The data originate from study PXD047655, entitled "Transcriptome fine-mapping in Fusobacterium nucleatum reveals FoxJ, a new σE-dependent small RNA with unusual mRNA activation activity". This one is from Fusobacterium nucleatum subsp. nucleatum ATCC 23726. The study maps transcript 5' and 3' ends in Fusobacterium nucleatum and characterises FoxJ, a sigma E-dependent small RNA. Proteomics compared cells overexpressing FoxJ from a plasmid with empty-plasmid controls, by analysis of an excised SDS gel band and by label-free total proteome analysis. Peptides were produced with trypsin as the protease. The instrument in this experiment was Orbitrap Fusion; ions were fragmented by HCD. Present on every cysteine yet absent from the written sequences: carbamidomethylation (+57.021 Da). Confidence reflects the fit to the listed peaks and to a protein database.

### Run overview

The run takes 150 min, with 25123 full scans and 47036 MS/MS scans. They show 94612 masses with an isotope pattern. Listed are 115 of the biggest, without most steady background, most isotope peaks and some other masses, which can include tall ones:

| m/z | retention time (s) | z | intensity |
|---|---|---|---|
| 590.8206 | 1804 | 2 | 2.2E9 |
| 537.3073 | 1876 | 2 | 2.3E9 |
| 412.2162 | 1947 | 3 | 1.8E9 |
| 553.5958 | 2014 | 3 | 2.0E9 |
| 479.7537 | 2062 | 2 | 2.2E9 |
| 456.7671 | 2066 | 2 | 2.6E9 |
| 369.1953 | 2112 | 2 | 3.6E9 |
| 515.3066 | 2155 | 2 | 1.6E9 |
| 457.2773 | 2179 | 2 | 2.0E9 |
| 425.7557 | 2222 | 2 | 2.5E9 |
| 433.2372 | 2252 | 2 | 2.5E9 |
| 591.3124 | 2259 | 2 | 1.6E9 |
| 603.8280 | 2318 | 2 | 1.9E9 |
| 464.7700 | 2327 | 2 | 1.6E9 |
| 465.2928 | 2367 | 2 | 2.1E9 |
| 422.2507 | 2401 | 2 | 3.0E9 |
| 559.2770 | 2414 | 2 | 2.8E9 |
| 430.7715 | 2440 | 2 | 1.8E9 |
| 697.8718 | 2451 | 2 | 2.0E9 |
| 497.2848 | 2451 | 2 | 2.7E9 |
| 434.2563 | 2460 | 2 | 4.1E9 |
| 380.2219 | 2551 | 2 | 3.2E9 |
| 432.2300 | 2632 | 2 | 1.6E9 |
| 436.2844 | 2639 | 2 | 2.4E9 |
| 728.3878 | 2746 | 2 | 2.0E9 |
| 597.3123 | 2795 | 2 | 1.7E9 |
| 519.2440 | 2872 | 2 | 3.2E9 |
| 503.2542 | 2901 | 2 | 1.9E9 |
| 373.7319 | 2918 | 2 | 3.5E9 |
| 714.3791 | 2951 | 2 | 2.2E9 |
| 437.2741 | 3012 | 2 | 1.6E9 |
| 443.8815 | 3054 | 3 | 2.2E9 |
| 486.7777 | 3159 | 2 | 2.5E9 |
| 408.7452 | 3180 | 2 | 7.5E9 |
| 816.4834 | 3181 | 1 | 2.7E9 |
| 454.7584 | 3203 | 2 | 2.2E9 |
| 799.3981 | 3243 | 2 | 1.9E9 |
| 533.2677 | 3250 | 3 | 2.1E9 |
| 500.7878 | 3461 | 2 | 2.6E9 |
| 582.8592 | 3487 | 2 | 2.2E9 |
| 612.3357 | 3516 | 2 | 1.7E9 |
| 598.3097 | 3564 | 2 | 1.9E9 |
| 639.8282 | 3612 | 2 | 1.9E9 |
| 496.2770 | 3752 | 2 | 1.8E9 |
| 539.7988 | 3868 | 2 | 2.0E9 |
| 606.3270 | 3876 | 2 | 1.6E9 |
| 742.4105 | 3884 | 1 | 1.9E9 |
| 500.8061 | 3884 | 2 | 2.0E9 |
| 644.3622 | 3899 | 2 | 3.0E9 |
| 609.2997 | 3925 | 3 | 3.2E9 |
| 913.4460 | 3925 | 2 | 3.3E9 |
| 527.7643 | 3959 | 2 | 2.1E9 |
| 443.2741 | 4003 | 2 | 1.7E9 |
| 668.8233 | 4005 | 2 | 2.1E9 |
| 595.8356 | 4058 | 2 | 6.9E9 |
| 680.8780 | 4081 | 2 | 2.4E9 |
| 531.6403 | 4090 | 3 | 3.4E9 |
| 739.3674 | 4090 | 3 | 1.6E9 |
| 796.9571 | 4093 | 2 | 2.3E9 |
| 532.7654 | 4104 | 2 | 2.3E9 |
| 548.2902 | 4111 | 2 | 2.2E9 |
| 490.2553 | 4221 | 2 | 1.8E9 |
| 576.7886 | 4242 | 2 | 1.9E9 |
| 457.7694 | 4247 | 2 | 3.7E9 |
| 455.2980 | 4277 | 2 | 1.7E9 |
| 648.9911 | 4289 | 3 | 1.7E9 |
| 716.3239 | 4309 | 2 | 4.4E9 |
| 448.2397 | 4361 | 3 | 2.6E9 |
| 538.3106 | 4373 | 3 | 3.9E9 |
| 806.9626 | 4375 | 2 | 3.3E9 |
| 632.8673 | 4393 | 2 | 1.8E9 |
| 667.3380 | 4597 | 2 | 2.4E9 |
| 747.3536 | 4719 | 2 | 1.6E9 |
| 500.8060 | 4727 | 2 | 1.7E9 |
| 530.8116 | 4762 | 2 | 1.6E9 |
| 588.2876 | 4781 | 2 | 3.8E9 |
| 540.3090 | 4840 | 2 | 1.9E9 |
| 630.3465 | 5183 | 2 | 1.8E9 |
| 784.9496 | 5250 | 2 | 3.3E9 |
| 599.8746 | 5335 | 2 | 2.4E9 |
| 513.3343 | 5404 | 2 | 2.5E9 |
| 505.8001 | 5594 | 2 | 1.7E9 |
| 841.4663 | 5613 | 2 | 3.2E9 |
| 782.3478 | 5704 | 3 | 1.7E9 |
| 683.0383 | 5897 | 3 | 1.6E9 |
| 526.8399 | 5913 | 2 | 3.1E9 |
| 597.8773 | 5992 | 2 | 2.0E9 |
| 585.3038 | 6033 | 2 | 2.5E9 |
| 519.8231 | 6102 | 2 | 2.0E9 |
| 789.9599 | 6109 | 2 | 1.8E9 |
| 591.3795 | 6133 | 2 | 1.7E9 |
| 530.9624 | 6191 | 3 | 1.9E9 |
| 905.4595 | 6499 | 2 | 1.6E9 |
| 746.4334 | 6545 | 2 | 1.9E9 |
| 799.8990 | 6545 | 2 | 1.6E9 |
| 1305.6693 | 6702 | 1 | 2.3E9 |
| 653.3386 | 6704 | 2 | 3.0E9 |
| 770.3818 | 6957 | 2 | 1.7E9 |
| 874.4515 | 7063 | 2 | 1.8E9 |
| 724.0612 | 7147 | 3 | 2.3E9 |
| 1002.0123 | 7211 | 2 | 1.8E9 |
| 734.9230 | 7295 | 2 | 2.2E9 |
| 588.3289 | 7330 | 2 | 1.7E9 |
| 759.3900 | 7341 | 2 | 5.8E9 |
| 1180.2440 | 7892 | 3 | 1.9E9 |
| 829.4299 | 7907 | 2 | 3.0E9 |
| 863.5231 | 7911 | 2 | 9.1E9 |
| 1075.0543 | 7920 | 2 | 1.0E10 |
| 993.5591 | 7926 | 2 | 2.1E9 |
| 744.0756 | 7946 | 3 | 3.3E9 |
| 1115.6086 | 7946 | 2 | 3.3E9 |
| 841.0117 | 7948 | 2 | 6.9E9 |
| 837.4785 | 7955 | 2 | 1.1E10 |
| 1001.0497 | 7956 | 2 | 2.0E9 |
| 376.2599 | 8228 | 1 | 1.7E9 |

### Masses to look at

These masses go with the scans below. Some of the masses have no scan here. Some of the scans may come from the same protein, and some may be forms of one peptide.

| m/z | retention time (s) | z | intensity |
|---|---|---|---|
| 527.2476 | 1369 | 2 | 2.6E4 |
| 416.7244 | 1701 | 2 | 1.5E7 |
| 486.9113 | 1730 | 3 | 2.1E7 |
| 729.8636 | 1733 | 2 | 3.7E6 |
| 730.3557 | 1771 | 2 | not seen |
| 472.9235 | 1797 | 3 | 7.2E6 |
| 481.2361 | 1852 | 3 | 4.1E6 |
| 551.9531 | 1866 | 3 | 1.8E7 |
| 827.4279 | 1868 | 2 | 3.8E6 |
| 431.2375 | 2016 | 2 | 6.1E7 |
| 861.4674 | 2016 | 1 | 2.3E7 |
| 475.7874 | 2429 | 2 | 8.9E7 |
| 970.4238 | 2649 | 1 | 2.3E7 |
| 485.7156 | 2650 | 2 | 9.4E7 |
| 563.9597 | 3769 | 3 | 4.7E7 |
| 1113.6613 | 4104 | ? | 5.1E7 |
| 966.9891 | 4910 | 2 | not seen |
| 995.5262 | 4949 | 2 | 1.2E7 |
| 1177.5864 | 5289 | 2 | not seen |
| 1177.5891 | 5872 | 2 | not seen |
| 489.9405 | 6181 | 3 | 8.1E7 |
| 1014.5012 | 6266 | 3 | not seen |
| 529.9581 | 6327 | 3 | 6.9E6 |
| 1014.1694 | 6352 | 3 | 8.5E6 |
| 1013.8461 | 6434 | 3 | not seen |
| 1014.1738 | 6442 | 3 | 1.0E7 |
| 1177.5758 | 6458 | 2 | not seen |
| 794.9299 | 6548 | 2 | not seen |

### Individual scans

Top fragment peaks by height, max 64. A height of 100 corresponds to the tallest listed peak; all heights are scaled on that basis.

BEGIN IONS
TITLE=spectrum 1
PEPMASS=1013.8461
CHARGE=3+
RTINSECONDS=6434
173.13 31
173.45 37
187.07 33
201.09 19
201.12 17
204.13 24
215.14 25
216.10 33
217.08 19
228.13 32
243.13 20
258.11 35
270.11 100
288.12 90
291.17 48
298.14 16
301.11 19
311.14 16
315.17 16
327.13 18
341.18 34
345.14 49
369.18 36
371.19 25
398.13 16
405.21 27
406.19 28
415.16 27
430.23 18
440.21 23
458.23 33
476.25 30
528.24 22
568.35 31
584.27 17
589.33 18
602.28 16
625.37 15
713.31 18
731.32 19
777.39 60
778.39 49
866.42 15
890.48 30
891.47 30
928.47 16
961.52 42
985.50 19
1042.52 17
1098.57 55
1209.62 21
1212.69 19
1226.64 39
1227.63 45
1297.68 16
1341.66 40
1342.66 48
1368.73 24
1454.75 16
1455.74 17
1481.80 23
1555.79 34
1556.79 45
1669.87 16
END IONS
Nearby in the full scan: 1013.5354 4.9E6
Annotated peaks: 291.17 = y3, 405.21 = y4, 476.25 = y5, 589.33 = y6, 777.39 = y8, 890.48 = y9, 961.52 = y10, 1098.57 = y11, 1226.64 = y13, 1341.66 = y14, 1454.75 = y15, 1555.79 = y16, 187.07 = b2, 288.12 = b3, 602.28 = b7, 731.32 = b8, 270.11 = b3-H2O, 369.18 = b4-H2O, 584.27 = b7-H2O, 713.31 = b8-H2O, 173.13 = internal-TV-CO, 201.09 = internal-AE, 201.12 = internal-TV, 215.14 = internal-IT, 216.10 = internal-SGA, 217.08 = internal-DT, 228.13 = internal-IN, 243.13 = internal-EI, 258.11 = internal-GAE, 301.11 = internal-NGE, 315.17 = internal-VSGA, 345.14 = internal-SGAE, 371.19 = internal-GAEI, 415.16 = internal-NNGE, 1227.63 = y13 13C, 1342.66 = y14 13C, 1455.74 = y15 13C, 1556.79 = y16 13C
Best hit: ADTVSGAEIINNGEITIDGAHAIGMLANGSK, 90%

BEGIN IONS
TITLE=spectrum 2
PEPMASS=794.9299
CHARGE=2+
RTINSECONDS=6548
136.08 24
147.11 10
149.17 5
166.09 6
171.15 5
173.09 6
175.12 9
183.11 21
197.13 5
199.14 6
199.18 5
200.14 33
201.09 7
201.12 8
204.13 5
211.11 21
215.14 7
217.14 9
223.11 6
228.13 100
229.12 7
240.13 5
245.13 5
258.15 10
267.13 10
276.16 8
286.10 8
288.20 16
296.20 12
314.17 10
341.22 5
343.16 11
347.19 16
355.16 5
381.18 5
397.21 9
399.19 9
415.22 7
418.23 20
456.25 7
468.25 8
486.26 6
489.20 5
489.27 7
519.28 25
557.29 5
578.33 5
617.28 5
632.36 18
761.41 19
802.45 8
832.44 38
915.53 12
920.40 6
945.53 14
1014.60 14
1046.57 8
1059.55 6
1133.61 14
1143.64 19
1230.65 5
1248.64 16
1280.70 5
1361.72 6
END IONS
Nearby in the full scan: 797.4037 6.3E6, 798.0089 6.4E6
Annotated peaks: 147.11 = y1, 276.16 = y2, 347.19 = y3, 418.23 = y4, 519.28 = y5, 632.36 = y6, 761.41 = y7, 832.44 = y8, 945.53 = y9, 1046.57 = y10, 1133.61 = y11, 1248.64 = y12, 1361.72 = y13, 228.13 = b2, 341.22 = b3, 456.25 = b4, 258.15 = y2-H2O, 211.11 = b2-NH3, 200.14 = a2, 173.09 = internal-TA, 197.13 = internal-TI-H2O, 201.09 = internal-AE, 201.12 = internal-IN(+0.98)-CO, 215.14 = internal-TI, 229.12 = internal-IN(+0.98), 314.17 = internal-IAE, 343.16 = internal-NIN(+0.98), 415.22 = internal-TIAE
Best hit: ININ(+0.98)STIAELTAAEK, 99%

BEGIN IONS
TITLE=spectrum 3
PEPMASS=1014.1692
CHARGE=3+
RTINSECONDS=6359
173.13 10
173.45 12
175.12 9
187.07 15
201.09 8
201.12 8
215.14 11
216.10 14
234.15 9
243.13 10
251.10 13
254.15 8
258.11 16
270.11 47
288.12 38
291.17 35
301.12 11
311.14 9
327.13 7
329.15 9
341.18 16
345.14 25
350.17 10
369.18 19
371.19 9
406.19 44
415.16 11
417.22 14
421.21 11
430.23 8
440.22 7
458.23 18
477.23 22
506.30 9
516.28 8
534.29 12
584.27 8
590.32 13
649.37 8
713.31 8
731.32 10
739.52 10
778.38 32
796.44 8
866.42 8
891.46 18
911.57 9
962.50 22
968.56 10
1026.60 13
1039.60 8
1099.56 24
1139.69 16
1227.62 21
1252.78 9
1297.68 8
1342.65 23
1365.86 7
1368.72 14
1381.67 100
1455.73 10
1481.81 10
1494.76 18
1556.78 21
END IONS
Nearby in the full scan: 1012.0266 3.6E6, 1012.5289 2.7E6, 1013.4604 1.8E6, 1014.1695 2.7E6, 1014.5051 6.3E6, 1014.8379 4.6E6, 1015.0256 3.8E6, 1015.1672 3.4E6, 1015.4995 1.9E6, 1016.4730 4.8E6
Relative to scan 1, the neutral mass is about 0.97 Da heavier. Recurring here: that scan's b2, b3, b8 and y3. Shifted by that mass: that scan's y8 to 778.38, y9 to 891.46, y10 to 962.50, y11 to 1099.56, y13 to 1227.62.
Annotated peaks: 234.15 = y2, 291.17 = y3, 406.19 = y4, 477.23 = y5, 590.32 = y6, 778.38 = y8, 891.46 = y9, 962.50 = y10, 1099.56 = y11, 1227.62 = y13, 1342.65 = y14, 1455.73 = y15, 1556.78 = y16, 187.07 = b2, 288.12 = b3, 731.32 = b8, 270.11 = b3-H2O, 369.18 = b4-H2O, 584.27 = b7-H2O, 713.31 = b8-H2O, 173.13 = internal-TV-CO, 201.09 = internal-AE, 201.12 = internal-TV, 215.14 = internal-IT, 216.10 = internal-SGA, 243.13 = internal-EI, 258.11 = internal-GAE, 301.12 = internal-NGE, 345.14 = internal-SGAE, 371.19 = internal-GAEI, 415.16 = internal-NNGE
Best hit: ADTVSGAEIINNGEITIDGAHAIGMLAN(+0.98)GSK, 99%

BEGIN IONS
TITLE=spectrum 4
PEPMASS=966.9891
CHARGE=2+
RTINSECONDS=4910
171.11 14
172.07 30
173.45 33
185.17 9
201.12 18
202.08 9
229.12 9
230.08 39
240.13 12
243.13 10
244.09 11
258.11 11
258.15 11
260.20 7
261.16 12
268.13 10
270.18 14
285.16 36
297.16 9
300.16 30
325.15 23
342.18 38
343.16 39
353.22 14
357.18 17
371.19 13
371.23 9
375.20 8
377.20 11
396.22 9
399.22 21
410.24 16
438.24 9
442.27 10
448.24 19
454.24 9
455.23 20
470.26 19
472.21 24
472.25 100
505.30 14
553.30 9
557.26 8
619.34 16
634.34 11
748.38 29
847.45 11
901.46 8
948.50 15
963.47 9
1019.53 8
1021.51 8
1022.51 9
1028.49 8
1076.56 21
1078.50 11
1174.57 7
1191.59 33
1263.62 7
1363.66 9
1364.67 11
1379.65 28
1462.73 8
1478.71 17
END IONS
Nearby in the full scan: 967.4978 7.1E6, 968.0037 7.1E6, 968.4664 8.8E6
Annotated peaks: 260.20 = y2, 505.30 = y5, 619.34 = y6, 748.38 = y7, 847.45 = y8, 948.50 = y9, 1019.53 = y10, 1076.56 = y11, 1191.59 = y12, 1379.65 = y14, 1478.71 = y15, 172.07 = b2, 285.16 = b3, 342.18 = b4, 901.46 = y19-NH3++, 268.13 = b3-NH3, 325.15 = b4-NH3, 438.24 = b5-NH3, 244.09 = internal-N(+0.98)GA, 270.18 = internal-GIV, 343.16 = internal-VEN
Best hit: NGIGIVGMN(+0.98)GATVENSGTIK, 99%

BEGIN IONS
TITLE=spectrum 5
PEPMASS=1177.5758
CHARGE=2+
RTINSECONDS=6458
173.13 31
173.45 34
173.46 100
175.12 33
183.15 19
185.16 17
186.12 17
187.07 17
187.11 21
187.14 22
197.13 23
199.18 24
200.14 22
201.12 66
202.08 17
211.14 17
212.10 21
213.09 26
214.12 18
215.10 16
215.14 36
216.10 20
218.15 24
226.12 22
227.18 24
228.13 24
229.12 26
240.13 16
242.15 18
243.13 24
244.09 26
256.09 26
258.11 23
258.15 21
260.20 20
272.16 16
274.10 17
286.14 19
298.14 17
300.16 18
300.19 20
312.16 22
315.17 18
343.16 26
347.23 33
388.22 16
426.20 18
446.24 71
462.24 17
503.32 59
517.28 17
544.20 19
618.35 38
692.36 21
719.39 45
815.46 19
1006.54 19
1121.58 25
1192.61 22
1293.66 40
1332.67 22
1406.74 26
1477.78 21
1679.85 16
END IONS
Annotated peaks: 260.20 = y2, 347.23 = y3, 503.32 = y5, 618.35 = y6, 719.39 = y7, 1006.54 = y10, 1121.58 = y11, 1192.61 = y12, 1293.66 = y13, 1406.74 = y14, 1477.78 = y15, 1679.85 = y17, 274.10 = b3, 256.09 = b3-H2O, 544.20 = b6-H2O, 272.16 = internal-SIA, 300.19 = internal-VSL, 315.17 = internal-NSI
Best hit: DSASNSIAMALTADSTVTN(+0.98)GVSLK, 99%

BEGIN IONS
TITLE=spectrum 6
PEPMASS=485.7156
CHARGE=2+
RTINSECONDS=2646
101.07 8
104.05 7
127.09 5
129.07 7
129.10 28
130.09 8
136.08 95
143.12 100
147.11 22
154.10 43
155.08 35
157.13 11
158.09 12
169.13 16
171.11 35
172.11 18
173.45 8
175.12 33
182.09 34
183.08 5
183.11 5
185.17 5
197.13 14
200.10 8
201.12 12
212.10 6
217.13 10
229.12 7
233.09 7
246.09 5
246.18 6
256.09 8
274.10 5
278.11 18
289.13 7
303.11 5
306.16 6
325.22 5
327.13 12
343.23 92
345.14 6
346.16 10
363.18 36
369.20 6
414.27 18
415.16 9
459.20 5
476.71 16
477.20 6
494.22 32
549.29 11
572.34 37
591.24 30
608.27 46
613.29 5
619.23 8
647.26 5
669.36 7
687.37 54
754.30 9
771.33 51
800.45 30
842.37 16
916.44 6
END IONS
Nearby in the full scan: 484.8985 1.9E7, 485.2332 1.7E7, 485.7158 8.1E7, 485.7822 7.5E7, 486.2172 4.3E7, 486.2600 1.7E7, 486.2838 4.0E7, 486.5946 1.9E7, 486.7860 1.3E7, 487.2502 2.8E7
Annotated peaks: 175.12 = y1, 306.16 = y2, 363.18 = y3, 494.22 = y4, 608.27 = y5, 771.33 = y6, 842.37 = y7, 200.10 = b2, 158.09 = y1-NH3, 289.13 = y2-NH3, 346.16 = y3-NH3, 591.24 = y5-NH3, 754.30 = y6-NH3, 182.09 = b2-H2O, 183.08 = b2-NH3, 459.20 = b4-H2O, 647.26 = b6-H2O, 101.07 = a1, 172.11 = a2, 476.71 = parent-H2O++, 477.20 = parent-NH3++, 246.09 = internal-NM, 278.11 = internal-YN, 303.11 = internal-NMG, 104.05 = Imm-M, 136.08 = Imm-Y
Best hit: QAYNMGMR, 99%
Another precursor seems to contribute: AVIDGTAPVK, charge 2, m/z 485.78; its peaks: 147.11 = y1, 171.11 = b2, 246.18 = y2, 343.23 = y3, 414.27 = y4, 572.34 = y6, 687.37 = y7, 800.45 = y8

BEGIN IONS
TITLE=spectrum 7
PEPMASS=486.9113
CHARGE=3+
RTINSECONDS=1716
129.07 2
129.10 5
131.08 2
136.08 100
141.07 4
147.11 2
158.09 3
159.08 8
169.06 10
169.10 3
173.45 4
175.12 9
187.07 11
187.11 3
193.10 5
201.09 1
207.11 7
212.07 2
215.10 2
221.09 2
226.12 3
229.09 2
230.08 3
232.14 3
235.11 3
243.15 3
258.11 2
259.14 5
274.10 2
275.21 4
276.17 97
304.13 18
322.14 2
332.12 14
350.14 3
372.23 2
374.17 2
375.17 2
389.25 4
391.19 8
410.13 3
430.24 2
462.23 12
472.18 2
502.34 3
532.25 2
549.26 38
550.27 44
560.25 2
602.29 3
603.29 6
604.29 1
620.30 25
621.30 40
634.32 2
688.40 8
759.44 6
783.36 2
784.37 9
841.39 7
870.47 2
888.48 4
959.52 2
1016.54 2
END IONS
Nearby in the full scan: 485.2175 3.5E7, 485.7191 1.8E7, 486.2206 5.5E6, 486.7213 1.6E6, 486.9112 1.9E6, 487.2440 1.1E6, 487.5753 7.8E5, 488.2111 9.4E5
Annotated peaks: 147.11 = y1, 275.21 = y2, 389.25 = y3, 502.34 = y4, 688.40 = y6, 759.44 = y7, 888.48 = y8, 959.52 = y9, 1016.54 = y10, 215.10 = b2, 129.10 = y1-H2O, 372.23 = y3-NH3, 870.47 = y8-H2O, 187.11 = a2
Best hit: VDNNGAEAGEINKK, 90%

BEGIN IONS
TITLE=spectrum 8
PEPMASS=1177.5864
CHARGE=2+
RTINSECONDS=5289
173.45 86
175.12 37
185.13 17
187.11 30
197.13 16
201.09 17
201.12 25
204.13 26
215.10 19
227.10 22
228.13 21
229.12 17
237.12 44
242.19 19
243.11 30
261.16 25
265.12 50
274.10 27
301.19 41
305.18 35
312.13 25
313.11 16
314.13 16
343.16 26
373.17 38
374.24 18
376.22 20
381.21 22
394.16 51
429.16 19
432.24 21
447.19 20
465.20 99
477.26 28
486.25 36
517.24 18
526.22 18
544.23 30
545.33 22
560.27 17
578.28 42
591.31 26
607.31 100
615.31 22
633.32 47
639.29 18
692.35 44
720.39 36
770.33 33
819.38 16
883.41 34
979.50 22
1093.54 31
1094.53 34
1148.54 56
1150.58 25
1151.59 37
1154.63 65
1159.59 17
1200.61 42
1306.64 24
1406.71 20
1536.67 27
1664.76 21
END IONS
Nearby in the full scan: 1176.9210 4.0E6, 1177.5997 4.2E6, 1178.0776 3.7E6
Annotated peaks: 204.13 = y2, 305.18 = y3, 376.22 = y4, 477.26 = y5, 591.31 = y6, 692.35 = y7, 979.50 = y10, 1093.54 = y11, 1306.64 = y13, 215.10 = b2, 343.16 = b3, 544.23 = b5, 526.22 = b5-H2O, 187.11 = a2
Best hit: DVQNSLGAYVNVNSSITNTATGK picked at isotope +1, 95%

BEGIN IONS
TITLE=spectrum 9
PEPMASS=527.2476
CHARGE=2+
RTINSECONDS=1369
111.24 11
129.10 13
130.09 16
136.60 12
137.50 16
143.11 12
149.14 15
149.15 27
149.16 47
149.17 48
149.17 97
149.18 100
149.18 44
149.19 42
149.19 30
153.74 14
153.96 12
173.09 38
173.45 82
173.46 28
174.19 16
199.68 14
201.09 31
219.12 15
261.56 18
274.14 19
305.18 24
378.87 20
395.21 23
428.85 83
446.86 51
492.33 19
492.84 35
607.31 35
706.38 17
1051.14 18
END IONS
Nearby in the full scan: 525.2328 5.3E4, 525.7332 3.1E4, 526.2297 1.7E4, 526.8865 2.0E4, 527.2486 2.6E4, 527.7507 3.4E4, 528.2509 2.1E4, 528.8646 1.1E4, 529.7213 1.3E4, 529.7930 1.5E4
Annotated peaks: 305.18 = y3, 607.31 = y6, 706.38 = y7, 201.09 = b2, 129.10 = y1-H2O, 130.09 = y1-NH3, 173.09 = a2
Best hit: AEM(+15.99)VNTSTGK, 90%

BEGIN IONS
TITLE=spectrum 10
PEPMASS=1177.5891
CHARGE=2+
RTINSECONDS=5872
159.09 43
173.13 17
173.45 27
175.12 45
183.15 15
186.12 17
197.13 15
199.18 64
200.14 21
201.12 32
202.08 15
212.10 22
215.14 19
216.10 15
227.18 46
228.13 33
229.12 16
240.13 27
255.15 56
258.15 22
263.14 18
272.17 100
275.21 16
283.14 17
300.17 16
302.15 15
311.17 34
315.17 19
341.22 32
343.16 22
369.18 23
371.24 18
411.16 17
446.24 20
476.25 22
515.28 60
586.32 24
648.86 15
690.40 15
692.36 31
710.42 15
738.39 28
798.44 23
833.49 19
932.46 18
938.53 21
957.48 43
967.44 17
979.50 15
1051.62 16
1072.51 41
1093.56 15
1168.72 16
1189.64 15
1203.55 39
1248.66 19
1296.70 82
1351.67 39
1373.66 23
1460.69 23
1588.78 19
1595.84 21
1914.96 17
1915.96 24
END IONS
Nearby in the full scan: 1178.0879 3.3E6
Annotated peaks: 692.36 = y7, 979.50 = y10, 1093.56 = y11, 343.16 = b3, 186.12 = y2-H2O, 315.17 = a3
Best hit: DVQNSLGAYVNVNSSITNTATGK picked at isotope +1, 60%

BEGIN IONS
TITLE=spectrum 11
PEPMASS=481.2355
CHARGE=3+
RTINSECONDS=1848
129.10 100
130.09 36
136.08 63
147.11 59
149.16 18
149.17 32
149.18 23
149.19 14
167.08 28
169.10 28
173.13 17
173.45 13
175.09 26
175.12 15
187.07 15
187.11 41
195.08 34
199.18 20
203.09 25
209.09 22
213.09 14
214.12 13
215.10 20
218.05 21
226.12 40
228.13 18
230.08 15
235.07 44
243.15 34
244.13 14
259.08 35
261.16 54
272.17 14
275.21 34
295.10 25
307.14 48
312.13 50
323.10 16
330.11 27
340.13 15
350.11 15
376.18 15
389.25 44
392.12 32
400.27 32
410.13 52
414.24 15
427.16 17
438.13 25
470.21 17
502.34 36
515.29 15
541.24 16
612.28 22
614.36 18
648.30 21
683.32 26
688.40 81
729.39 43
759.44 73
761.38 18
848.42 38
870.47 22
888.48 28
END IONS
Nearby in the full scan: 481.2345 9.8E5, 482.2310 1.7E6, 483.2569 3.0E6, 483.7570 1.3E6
Annotated peaks: 147.11 = y1, 275.21 = y2, 389.25 = y3, 502.34 = y4, 688.40 = y6, 759.44 = y7, 888.48 = y8, 215.10 = b2, 648.30 = b13++, 129.10 = y1-H2O, 130.09 = y1-NH3, 870.47 = y8-H2O, 187.11 = a2, 340.13 = internal-NN(-17.03)GA
Best hit: VDNN(-17.03)GAEAGEINKK, 35%; else VDN(-17.03)NGAEAGEINKK, 35%
Too few site-determining ions to place the modification firmly.

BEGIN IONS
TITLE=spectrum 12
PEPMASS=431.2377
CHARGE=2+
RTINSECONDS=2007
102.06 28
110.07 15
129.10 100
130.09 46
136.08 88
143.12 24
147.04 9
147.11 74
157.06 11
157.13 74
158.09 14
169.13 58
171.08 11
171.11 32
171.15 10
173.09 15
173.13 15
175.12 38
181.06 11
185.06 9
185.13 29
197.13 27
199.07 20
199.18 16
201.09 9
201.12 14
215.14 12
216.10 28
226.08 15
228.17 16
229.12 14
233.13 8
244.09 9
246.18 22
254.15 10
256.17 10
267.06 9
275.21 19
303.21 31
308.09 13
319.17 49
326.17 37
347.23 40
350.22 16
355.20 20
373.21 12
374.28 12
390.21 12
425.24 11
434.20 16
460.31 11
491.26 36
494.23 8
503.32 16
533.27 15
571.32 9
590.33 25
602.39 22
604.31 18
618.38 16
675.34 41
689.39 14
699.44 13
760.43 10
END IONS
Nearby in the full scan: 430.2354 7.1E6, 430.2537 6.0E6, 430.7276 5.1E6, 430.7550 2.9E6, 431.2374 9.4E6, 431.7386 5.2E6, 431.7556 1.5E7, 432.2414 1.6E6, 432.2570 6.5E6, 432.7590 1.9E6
Annotated peaks: 147.11 = y1, 246.18 = y2, 347.23 = y3, 460.31 = y4, 618.38 = y6, 244.09 = b2, 129.10 = y1-H2O, 130.09 = y1-NH3, 228.17 = y2-H2O, 226.08 = b2-H2O, 216.10 = a2, 102.06 = Imm-E
Best hit: NEGTITVK, 98%
Another precursor seems to contribute: YPVEVKK, charge 2, m/z 431.76; its peaks: 275.21 = y2, 374.28 = y3, 503.32 = y4, 602.39 = y5, 699.44 = y6

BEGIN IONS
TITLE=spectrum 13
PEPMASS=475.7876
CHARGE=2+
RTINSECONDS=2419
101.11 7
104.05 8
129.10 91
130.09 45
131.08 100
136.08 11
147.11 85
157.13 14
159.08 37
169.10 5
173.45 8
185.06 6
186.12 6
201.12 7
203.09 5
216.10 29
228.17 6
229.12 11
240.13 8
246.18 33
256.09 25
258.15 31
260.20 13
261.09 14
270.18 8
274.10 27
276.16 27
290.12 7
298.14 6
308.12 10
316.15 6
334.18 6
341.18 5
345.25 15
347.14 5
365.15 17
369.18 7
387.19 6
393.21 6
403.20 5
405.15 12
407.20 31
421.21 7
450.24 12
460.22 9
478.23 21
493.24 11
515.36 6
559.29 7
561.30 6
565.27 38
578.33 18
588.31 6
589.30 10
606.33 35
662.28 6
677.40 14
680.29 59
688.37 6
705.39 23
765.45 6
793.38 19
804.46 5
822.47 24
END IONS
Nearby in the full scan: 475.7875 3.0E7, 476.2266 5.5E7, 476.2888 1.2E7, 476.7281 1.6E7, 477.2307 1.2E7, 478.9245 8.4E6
Annotated peaks: 147.11 = y1, 246.18 = y2, 345.25 = y3, 515.36 = y5, 765.45 = y7, 822.47 = y8, 186.12 = b2, 493.24 = b5, 606.33 = b6, 705.39 = b7, 804.46 = b8, 129.10 = y1-H2O, 130.09 = y1-NH3, 228.17 = y2-H2O, 169.10 = b2-NH3, 588.31 = b6-H2O, 589.30 = b6-NH3, 688.37 = b7-NH3, 101.11 = a1, 578.33 = a6, 677.40 = a7, 270.18 = internal-GIV, 290.12 = internal-GSY-H2O, 308.12 = internal-GSY, 334.18 = internal-YGI, 365.15 = internal-GSYG, 421.21 = internal-SYGI, 136.08 = Imm-Y
Best hit: KGSYGIVVK, 99%
Another precursor seems to contribute: SAIDSAMEK, charge 2, m/z 476.23; its peaks: 159.08 = b2, 276.16 = y2, 387.19 = b4, 407.20 = y3, 478.23 = y4, 565.27 = y5, 680.29 = y6, 793.38 = y7

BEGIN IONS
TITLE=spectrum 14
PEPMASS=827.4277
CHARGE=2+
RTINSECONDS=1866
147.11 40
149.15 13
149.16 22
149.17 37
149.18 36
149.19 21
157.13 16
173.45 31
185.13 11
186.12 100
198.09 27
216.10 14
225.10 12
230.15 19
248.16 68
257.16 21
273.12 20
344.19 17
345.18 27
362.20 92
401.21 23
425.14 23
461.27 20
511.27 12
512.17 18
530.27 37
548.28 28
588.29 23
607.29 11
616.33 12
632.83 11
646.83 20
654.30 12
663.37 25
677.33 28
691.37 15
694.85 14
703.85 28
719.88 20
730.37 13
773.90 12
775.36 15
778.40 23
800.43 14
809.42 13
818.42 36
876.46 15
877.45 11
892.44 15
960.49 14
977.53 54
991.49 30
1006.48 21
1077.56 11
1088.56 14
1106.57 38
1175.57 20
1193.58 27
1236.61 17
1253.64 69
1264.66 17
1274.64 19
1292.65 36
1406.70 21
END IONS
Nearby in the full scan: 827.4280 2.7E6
Annotated peaks: 147.11 = y1, 248.16 = y2, 362.20 = y3, 461.27 = y4, 663.37 = y6, 778.40 = y7, 977.53 = y9, 1106.57 = y10, 1253.64 = y11, 691.37 = y12++, 719.88 = y13++, 216.10 = b3, 273.12 = b4, 401.21 = b5, 548.28 = b6, 677.33 = b7, 876.46 = b9, 991.49 = b10, 1193.58 = b12, 1292.65 = b13, 646.83 = b13++, 1406.70 = b14, 703.85 = b14++, 230.15 = y2-H2O, 344.19 = y3-H2O, 345.18 = y3-NH3, 960.49 = y9-NH3, 1088.56 = y10-H2O, 1236.61 = y11-NH3, 198.09 = b3-H2O, 530.27 = b6-H2O, 1175.57 = b12-H2O, 588.29 = b12-H2O++, 1274.64 = b13-H2O, 694.85 = b14-H2O++, 1264.66 = a13, 818.42 = parent-H2O++, 186.12 = internal-GK, 257.16 = internal-AGK
Best hit: GSAGKFEGK(+14.02)DTTVNTK, 90%

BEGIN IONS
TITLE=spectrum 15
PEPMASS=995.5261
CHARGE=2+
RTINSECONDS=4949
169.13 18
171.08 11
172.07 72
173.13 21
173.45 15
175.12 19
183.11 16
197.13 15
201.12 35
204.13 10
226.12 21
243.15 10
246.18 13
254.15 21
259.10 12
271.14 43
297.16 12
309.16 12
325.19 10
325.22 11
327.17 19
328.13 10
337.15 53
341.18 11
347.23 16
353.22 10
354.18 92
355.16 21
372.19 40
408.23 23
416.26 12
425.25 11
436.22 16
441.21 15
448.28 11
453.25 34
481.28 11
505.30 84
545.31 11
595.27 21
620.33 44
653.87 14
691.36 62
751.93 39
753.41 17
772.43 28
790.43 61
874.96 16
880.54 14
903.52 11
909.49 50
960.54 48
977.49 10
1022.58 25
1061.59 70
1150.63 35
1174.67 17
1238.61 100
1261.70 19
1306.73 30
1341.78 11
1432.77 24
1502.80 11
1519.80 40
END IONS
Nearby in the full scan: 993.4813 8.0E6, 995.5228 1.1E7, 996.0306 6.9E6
Annotated peaks: 246.18 = y2, 347.23 = y3, 448.28 = y4, 505.30 = y5, 620.33 = y6, 691.36 = y7, 790.43 = y8, 903.52 = y9, 960.54 = y10, 1061.59 = y11, 1174.67 = y12, 1261.70 = y13, 1432.77 = y15, 1519.80 = y16, 172.07 = b2, 271.14 = b3, 372.19 = b4, 354.18 = b4-H2O, 355.16 = b4-NH3, 453.25 = b5-H2O, 243.15 = a3, 173.13 = internal-VT-CO, 183.11 = internal-VT-H2O, 201.12 = internal-VT, 259.10 = internal-SGN
Best hit: GNVTVSGNSITGIVAN(+0.98)GTTVK, 99%

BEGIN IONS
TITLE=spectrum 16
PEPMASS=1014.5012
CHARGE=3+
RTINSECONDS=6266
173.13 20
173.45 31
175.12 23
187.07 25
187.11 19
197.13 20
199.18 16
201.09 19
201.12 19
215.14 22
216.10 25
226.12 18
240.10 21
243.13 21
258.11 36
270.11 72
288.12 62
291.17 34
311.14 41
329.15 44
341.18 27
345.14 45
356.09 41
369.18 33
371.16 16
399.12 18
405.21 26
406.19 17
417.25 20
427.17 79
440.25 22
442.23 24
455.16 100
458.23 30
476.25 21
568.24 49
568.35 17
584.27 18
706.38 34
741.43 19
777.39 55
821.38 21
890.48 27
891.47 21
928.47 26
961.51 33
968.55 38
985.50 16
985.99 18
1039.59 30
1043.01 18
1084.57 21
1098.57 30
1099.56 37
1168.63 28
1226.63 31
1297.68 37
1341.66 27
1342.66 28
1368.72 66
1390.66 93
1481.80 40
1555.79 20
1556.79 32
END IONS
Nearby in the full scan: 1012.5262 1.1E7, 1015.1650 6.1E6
Annotated peaks: 291.17 = y3, 405.21 = y4, 476.25 = y5, 777.39 = y8, 890.48 = y9, 961.51 = y10, 1098.57 = y11, 1226.63 = y13, 1341.66 = y14, 1555.79 = y16, 187.07 = b2, 288.12 = b3, 270.11 = b3-H2O, 369.18 = b4-H2O, 584.27 = b7-H2O, 216.10 = internal-SGA, 240.10 = internal-GAE-H2O, 258.11 = internal-GAE, 345.14 = internal-SGAE, 1342.66 = y14 13C, 1556.79 = y16 13C
Best hit: ADTVSGAEIINN(+0.98)GEITIDGAHAIGMLANGSK picked at isotope +1, 80%; else ADTVSGAEIIN(+0.98)NGEITIDGAHAIGMLANGSK picked at isotope +1, 10%

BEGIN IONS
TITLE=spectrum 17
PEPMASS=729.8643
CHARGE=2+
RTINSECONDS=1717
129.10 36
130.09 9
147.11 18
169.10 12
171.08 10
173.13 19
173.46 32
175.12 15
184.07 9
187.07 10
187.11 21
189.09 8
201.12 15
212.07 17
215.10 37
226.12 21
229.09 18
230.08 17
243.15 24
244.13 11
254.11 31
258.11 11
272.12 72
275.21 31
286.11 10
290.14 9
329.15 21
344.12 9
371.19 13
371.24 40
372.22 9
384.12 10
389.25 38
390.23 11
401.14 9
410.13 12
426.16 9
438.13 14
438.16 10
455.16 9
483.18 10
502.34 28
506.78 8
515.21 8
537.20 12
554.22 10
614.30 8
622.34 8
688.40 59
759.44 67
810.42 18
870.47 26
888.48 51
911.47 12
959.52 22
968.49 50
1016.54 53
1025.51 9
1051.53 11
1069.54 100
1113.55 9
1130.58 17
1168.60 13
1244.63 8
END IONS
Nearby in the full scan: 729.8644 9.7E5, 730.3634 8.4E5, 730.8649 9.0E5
Same neutral mass as scan 7, in a different charge state and at about the same time. Recurring here: that scan's y2, y3, y4, y6, y7, y8, y9 and y10.
Annotated peaks: 147.11 = y1, 275.21 = y2, 389.25 = y3, 502.34 = y4, 688.40 = y6, 759.44 = y7, 888.48 = y8, 959.52 = y9, 1016.54 = y10, 1130.58 = y11, 1244.63 = y12, 215.10 = b2, 329.15 = b3, 129.10 = y1-H2O, 130.09 = y1-NH3, 371.24 = y3-H2O, 372.22 = y3-NH3, 870.47 = y8-H2O, 1113.55 = y11-NH3, 614.30 = y12-NH3++, 426.16 = b4-NH3, 483.18 = b5-NH3, 554.22 = b6-NH3, 187.11 = a2, 187.07 = internal-GE, 229.09 = internal-NN, 230.08 = internal-DN, 243.15 = internal-NK, 254.11 = internal-AEA-H2O, 258.11 = internal-GAE, 272.12 = internal-AEA, 286.11 = internal-NNG, 344.12 = internal-DNN, 371.19 = internal-AGEI, 401.14 = internal-DNNG
Best hit: VDNNGAEAGEINKK, 99%

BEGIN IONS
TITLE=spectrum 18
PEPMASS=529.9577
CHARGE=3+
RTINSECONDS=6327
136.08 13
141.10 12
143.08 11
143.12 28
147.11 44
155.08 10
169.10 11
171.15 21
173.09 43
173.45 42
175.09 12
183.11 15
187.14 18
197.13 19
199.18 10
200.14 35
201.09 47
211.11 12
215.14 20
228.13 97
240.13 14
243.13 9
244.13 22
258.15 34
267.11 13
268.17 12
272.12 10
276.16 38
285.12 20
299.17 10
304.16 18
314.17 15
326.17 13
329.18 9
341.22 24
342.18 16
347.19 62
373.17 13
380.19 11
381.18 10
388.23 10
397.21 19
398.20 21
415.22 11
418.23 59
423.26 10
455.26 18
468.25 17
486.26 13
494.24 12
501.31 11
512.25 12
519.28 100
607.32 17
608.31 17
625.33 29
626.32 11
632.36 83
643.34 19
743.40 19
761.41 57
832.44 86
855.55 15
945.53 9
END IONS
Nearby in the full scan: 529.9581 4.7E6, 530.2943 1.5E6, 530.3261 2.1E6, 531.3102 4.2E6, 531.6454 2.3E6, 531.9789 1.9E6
Against scan 2, the neutral mass is about 0.99 Da lighter. The peaks in common include that scan's y2, y3, y4, y5, y6, y7, y8 and y9. Moved by the same mass: scan 2's b4 to 455.26.
Annotated peaks: 147.11 = y1, 276.16 = y2, 347.19 = y3, 418.23 = y4, 519.28 = y5, 632.36 = y6, 761.41 = y7, 832.44 = y8, 945.53 = y9, 228.13 = b2, 341.22 = b3, 455.26 = b4, 643.34 = b6, 258.15 = y2-H2O, 329.18 = y3-H2O, 743.40 = y7-H2O, 211.11 = b2-NH3, 625.33 = b6-H2O, 200.14 = a2, 143.08 = internal-AA, 155.08 = internal-TA-H2O, 173.09 = internal-TA, 187.14 = internal-TI-CO, 197.13 = internal-TI-H2O, 201.09 = internal-AE, 215.14 = internal-TI, 243.13 = internal-EL, 244.13 = internal-TAA, 272.12 = internal-AAE, 314.17 = internal-IAE, 342.18 = internal-NIN, 373.17 = internal-TAAE, 415.22 = internal-TIAE
Best hit: ININSTIAELTAAEK, 99%

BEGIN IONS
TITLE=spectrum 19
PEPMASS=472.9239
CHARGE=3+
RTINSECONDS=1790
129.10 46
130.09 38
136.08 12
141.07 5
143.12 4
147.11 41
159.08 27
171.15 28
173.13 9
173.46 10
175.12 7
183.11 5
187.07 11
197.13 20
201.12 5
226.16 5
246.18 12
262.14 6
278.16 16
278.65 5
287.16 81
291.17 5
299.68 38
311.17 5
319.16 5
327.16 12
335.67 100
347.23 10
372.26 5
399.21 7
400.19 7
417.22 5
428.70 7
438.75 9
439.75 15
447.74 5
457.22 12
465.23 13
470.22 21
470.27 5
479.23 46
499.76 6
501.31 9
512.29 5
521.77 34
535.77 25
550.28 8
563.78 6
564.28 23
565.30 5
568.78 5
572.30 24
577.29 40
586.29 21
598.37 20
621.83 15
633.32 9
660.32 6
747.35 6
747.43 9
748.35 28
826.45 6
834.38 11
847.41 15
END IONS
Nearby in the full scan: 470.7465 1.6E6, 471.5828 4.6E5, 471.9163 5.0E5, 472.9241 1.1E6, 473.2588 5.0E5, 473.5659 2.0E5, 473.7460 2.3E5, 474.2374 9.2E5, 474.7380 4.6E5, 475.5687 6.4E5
Against scan 12, the neutral mass is about 555.29 Da heavier. Shared peaks include scan 12's y1, y2 and y3.
Annotated peaks: 147.11 = y1, 246.18 = y2, 347.23 = y3, 747.43 = y7, 399.21 = b4, 278.16 = b5++, 335.67 = b6++, 400.19 = b7++, 428.70 = b8++, 479.23 = b9++, 535.77 = b10++, 586.29 = b11++, 129.10 = y1-H2O, 130.09 = y1-NH3, 621.83 = y12-H2O++, 327.16 = b6-NH3++, 470.22 = b9-H2O++, 577.29 = b11-H2O++, 141.07 = internal-GT-H2O, 159.08 = internal-GT, 173.13 = internal-TV-CO, 183.11 = internal-TV-H2O, 187.07 = internal-EG, 201.12 = internal-TV, 457.22 = internal-NARN(+0.98)
Best hit: RGNARN(+0.98)EGTITVK, 90%

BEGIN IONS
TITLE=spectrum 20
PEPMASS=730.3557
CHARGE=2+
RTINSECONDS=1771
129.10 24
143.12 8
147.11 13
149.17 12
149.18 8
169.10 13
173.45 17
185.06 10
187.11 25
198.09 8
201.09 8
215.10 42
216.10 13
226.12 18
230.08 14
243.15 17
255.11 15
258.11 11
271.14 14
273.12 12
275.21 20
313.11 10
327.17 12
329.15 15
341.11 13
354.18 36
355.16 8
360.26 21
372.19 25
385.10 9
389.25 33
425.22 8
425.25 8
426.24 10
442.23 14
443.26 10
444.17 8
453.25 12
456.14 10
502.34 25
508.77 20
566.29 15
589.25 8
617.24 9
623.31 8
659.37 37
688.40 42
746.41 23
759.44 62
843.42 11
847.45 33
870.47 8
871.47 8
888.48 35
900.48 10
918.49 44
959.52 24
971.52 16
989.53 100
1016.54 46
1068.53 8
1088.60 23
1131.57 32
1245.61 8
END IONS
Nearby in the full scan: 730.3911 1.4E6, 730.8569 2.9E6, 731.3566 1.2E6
Against scan 17, this peptide measures about 0.98 Da heavier. Recurring here: scan 17's y2, y3, y4, y6, y7, y8, y9 and y10. Moved by the same mass: scan 17's y11 to 1131.57, y12 to 1245.61.
Annotated peaks: 147.11 = y1, 275.21 = y2, 389.25 = y3, 502.34 = y4, 688.40 = y6, 759.44 = y7, 888.48 = y8, 959.52 = y9, 1016.54 = y10, 508.77 = y10++, 1131.57 = y11, 566.29 = y11++, 1245.61 = y12, 623.31 = y12++, 215.10 = b2, 329.15 = b3, 444.17 = b4, 129.10 = y1-H2O, 870.47 = y8-H2O, 187.11 = a2, 258.11 = internal-GAE, 871.47 = y8-H2O 13C
Best hit: VDNN(+0.98)GAEAGEINKK, 99%

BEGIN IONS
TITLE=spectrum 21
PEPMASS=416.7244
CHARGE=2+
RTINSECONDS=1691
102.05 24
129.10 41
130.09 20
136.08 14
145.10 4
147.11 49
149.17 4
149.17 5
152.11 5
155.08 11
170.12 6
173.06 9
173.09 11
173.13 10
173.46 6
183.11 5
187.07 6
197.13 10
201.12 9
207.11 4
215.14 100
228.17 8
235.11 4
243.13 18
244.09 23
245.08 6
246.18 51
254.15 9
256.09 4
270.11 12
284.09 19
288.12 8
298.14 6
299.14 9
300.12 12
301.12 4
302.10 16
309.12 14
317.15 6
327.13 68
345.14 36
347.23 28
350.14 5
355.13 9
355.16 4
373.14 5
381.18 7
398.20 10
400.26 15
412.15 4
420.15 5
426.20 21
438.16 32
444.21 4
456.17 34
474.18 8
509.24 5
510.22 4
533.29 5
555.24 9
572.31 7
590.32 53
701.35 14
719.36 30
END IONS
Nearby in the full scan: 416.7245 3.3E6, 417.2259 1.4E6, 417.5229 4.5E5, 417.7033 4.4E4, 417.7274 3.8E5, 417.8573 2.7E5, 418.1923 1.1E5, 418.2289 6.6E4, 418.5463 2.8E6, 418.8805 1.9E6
Annotated peaks: 147.11 = y1, 246.18 = y2, 347.23 = y3, 533.29 = y5, 590.32 = y6, 719.36 = y7, 243.13 = b2, 129.10 = y1-H2O, 130.09 = y1-NH3, 228.17 = y2-H2O, 400.26 = y4-H2O, 201.12 = y4-NH3++, 572.31 = y6-H2O, 701.35 = y7-H2O, 215.14 = a2, 244.09 = internal-GDA, 270.11 = internal-DAT-H2O, 284.09 = internal-EGD-H2O, 288.12 = internal-DAT, 302.10 = internal-EGD, 345.14 = internal-GDAT, 373.14 = internal-EGDA, 102.05 = Imm-E
Best hit: LEGDATVK, 95%

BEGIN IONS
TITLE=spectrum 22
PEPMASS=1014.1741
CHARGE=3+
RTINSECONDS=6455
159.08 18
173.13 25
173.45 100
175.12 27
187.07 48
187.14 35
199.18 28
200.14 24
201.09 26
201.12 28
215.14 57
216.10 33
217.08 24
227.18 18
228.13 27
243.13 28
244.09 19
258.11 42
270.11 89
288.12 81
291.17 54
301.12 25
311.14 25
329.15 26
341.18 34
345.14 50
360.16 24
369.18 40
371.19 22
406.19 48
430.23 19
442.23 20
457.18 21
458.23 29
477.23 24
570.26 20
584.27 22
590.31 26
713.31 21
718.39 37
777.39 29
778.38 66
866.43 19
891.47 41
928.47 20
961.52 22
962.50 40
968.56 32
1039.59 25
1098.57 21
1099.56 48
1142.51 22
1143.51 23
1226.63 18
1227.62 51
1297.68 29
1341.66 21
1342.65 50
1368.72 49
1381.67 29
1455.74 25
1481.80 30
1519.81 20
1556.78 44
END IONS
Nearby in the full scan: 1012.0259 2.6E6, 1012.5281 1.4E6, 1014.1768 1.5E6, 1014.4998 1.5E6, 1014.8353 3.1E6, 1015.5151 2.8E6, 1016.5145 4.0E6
The same precursor as scan 3, but 2 min later. Recurring here: that scan's y8, y9, y10, y11, y13, y14, y15 and y16.
Annotated peaks: 291.17 = y3, 406.19 = y4, 477.23 = y5, 590.31 = y6, 778.38 = y8, 891.47 = y9, 962.50 = y10, 1099.56 = y11, 1227.62 = y13, 1342.65 = y14, 1455.74 = y15, 1556.78 = y16, 928.47 = y19++, 187.07 = b2, 288.12 = b3, 270.11 = b3-H2O, 369.18 = b4-H2O, 584.27 = b7-H2O, 713.31 = b8-H2O, 159.08 = a2, 216.10 = internal-SGA, 244.09 = internal-DGA, 258.11 = internal-GAE, 301.12 = internal-NGE, 345.14 = internal-SGAE, 371.19 = internal-GAEI
Best hit: ADTVSGAEIINNGEITIDGAHAIGMLAN(+0.98)GSK, 99%

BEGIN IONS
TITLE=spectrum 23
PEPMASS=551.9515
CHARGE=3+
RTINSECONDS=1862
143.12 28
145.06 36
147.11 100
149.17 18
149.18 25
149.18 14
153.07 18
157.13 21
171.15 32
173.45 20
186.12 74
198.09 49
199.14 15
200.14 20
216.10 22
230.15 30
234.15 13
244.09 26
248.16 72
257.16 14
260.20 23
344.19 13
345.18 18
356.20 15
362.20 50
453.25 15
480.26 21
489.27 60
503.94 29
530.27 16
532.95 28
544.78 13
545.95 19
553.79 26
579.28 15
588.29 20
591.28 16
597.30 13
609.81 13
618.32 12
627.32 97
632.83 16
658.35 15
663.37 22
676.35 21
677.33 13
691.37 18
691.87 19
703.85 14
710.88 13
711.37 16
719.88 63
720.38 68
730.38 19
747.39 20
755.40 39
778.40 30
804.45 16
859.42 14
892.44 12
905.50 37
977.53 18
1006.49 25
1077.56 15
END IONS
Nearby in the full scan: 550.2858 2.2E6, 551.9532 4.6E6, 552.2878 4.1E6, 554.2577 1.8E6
Same neutral mass as scan 14, at another charge and at about the same time. The peaks in common include that scan's y1, y2, y3, y6, y7, y9, y12++ and y13++.
Annotated peaks: 147.11 = y1, 248.16 = y2, 362.20 = y3, 663.37 = y6, 778.40 = y7, 977.53 = y9, 489.27 = y9++, 553.79 = y10++, 627.32 = y11++, 691.37 = y12++, 719.88 = y13++, 755.40 = y14++, 503.94 = y14+++, 532.95 = y15+++, 145.06 = b2, 216.10 = b3, 677.33 = b7, 597.30 = b12++, 703.85 = b14++, 230.15 = y2-H2O, 344.19 = y3-H2O, 345.18 = y3-NH3, 480.26 = y9-H2O++, 544.78 = y10-H2O++, 618.32 = y11-H2O++, 710.88 = y13-H2O++, 711.37 = y13-NH3++, 198.09 = b3-H2O, 530.27 = b6-H2O, 588.29 = b12-H2O++, 545.95 = parent-H2O+++, 186.12 = internal-GK, 200.14 = internal-GK(+14.02), 257.16 = internal-AGK, 691.87 = y12++ 13C, 720.38 = y13++ 13C
Best hit: GSAGKFEGK(+14.02)DTTVNTK, 85%

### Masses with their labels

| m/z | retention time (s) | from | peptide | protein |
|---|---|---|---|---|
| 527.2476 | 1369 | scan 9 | AEM(+15.99)VNTSTGK | Autotransporter domain-containing protein (A0ABM6TPN3) |
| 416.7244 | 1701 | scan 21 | LEGDATVK | Autotransporter domain-containing protein (A0ABM6TPN3) |
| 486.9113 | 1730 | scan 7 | VDNNGAEAGEINKK | Autotransporter domain-containing protein (A0ABM6TPN3) |
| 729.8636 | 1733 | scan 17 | VDNNGAEAGEINKK | Autotransporter domain-containing protein (A0ABM6TPN3) |
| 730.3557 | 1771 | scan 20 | VDNN(+0.98)GAEAGEINKK | Autotransporter domain-containing protein (A0ABM6TPN3) |
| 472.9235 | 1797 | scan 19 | RGNARN(+0.98)EGTITVK | Autotransporter domain-containing protein (A0ABM6TPN3) |
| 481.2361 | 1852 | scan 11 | VDNN(-17.03)GAEAGEINKK (only a guess) | Autotransporter domain-containing protein (A0ABM6TPN3), if the peptide is right |
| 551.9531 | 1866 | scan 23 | GSAGKFEGK(+14.02)DTTVNTK | Autotransporter domain-containing protein (A0ABM6TPN3) |
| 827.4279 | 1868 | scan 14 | GSAGKFEGK(+14.02)DTTVNTK | Autotransporter domain-containing protein (A0ABM6TPN3) |
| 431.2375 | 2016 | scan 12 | NEGTITVK | Autotransporter domain-containing protein (A0ABM6TPN3) |
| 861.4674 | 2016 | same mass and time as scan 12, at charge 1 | NEGTITVK | Autotransporter domain-containing protein (A0ABM6TPN3) |
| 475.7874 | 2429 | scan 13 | KGSYGIVVK | Autotransporter domain-containing protein (A0ABM6TPN3) |
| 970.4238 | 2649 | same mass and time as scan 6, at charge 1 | QAYNMGMR | Autotransporter domain-containing protein (A0ABM6TPN3) |
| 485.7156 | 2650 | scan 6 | QAYNMGMR | Autotransporter domain-containing protein (A0ABM6TPN3) |
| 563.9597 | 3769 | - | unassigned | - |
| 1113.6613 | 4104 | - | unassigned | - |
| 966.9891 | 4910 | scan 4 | NGIGIVGMN(+0.98)GATVENSGTIK | Autotransporter domain-containing protein (A0ABM6TPN3) |
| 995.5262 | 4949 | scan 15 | GNVTVSGNSITGIVAN(+0.98)GTTVK | Autotransporter domain-containing protein (A0ABM6TPN3) |
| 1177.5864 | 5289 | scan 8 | DVQNSLGAYVNVNSSITNTATGK picked at isotope +1 | Autotransporter domain-containing protein (A0ABM6TPN3) |
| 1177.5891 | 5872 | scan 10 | DVQNSLGAYVNVNSSITNTATGK picked at isotope +1 (uncertain) | Autotransporter domain-containing protein (A0ABM6TPN3), if the peptide is right |
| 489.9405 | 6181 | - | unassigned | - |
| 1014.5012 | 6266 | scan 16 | ADTVSGAEIINN(+0.98)GEITIDGAHAIGMLANGSK picked at isotope +1 (uncertain) | Autotransporter domain-containing protein (A0ABM6TPN3) |
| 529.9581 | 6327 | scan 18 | ININSTIAELTAAEK | Autotransporter domain-containing protein (A0ABM6TPN3) |
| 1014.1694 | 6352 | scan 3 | ADTVSGAEIINNGEITIDGAHAIGMLAN(+0.98)GSK | Autotransporter domain-containing protein (A0ABM6TPN3) |
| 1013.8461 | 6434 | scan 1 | ADTVSGAEIINNGEITIDGAHAIGMLANGSK | Autotransporter domain-containing protein (A0ABM6TPN3) |
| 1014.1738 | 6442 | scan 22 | ADTVSGAEIINNGEITIDGAHAIGMLAN(+0.98)GSK | Autotransporter domain-containing protein (A0ABM6TPN3) |
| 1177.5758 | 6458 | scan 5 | DSASNSIAMALTADSTVTN(+0.98)GVSLK | Autotransporter domain-containing protein (A0ABM6TPN3) |
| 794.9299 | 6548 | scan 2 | ININ(+0.98)STIAELTAAEK | Autotransporter domain-containing protein (A0ABM6TPN3) |

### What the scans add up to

- Scans 1, 2, 3, 4, 5, 6, 7, 8, 9, 12, 13, 14, 15, 16, 17, 18, 19, 20, 21, 22 and 23: 14 peptides of Autotransporter domain-containing protein (C7Y58_04335, A0ABM6TPN3). These scans cover residues 538-547, 556-630, 636-674, 688-707 and 762-828 of its 2105 residues. Scans 10 and 11 may belong here too.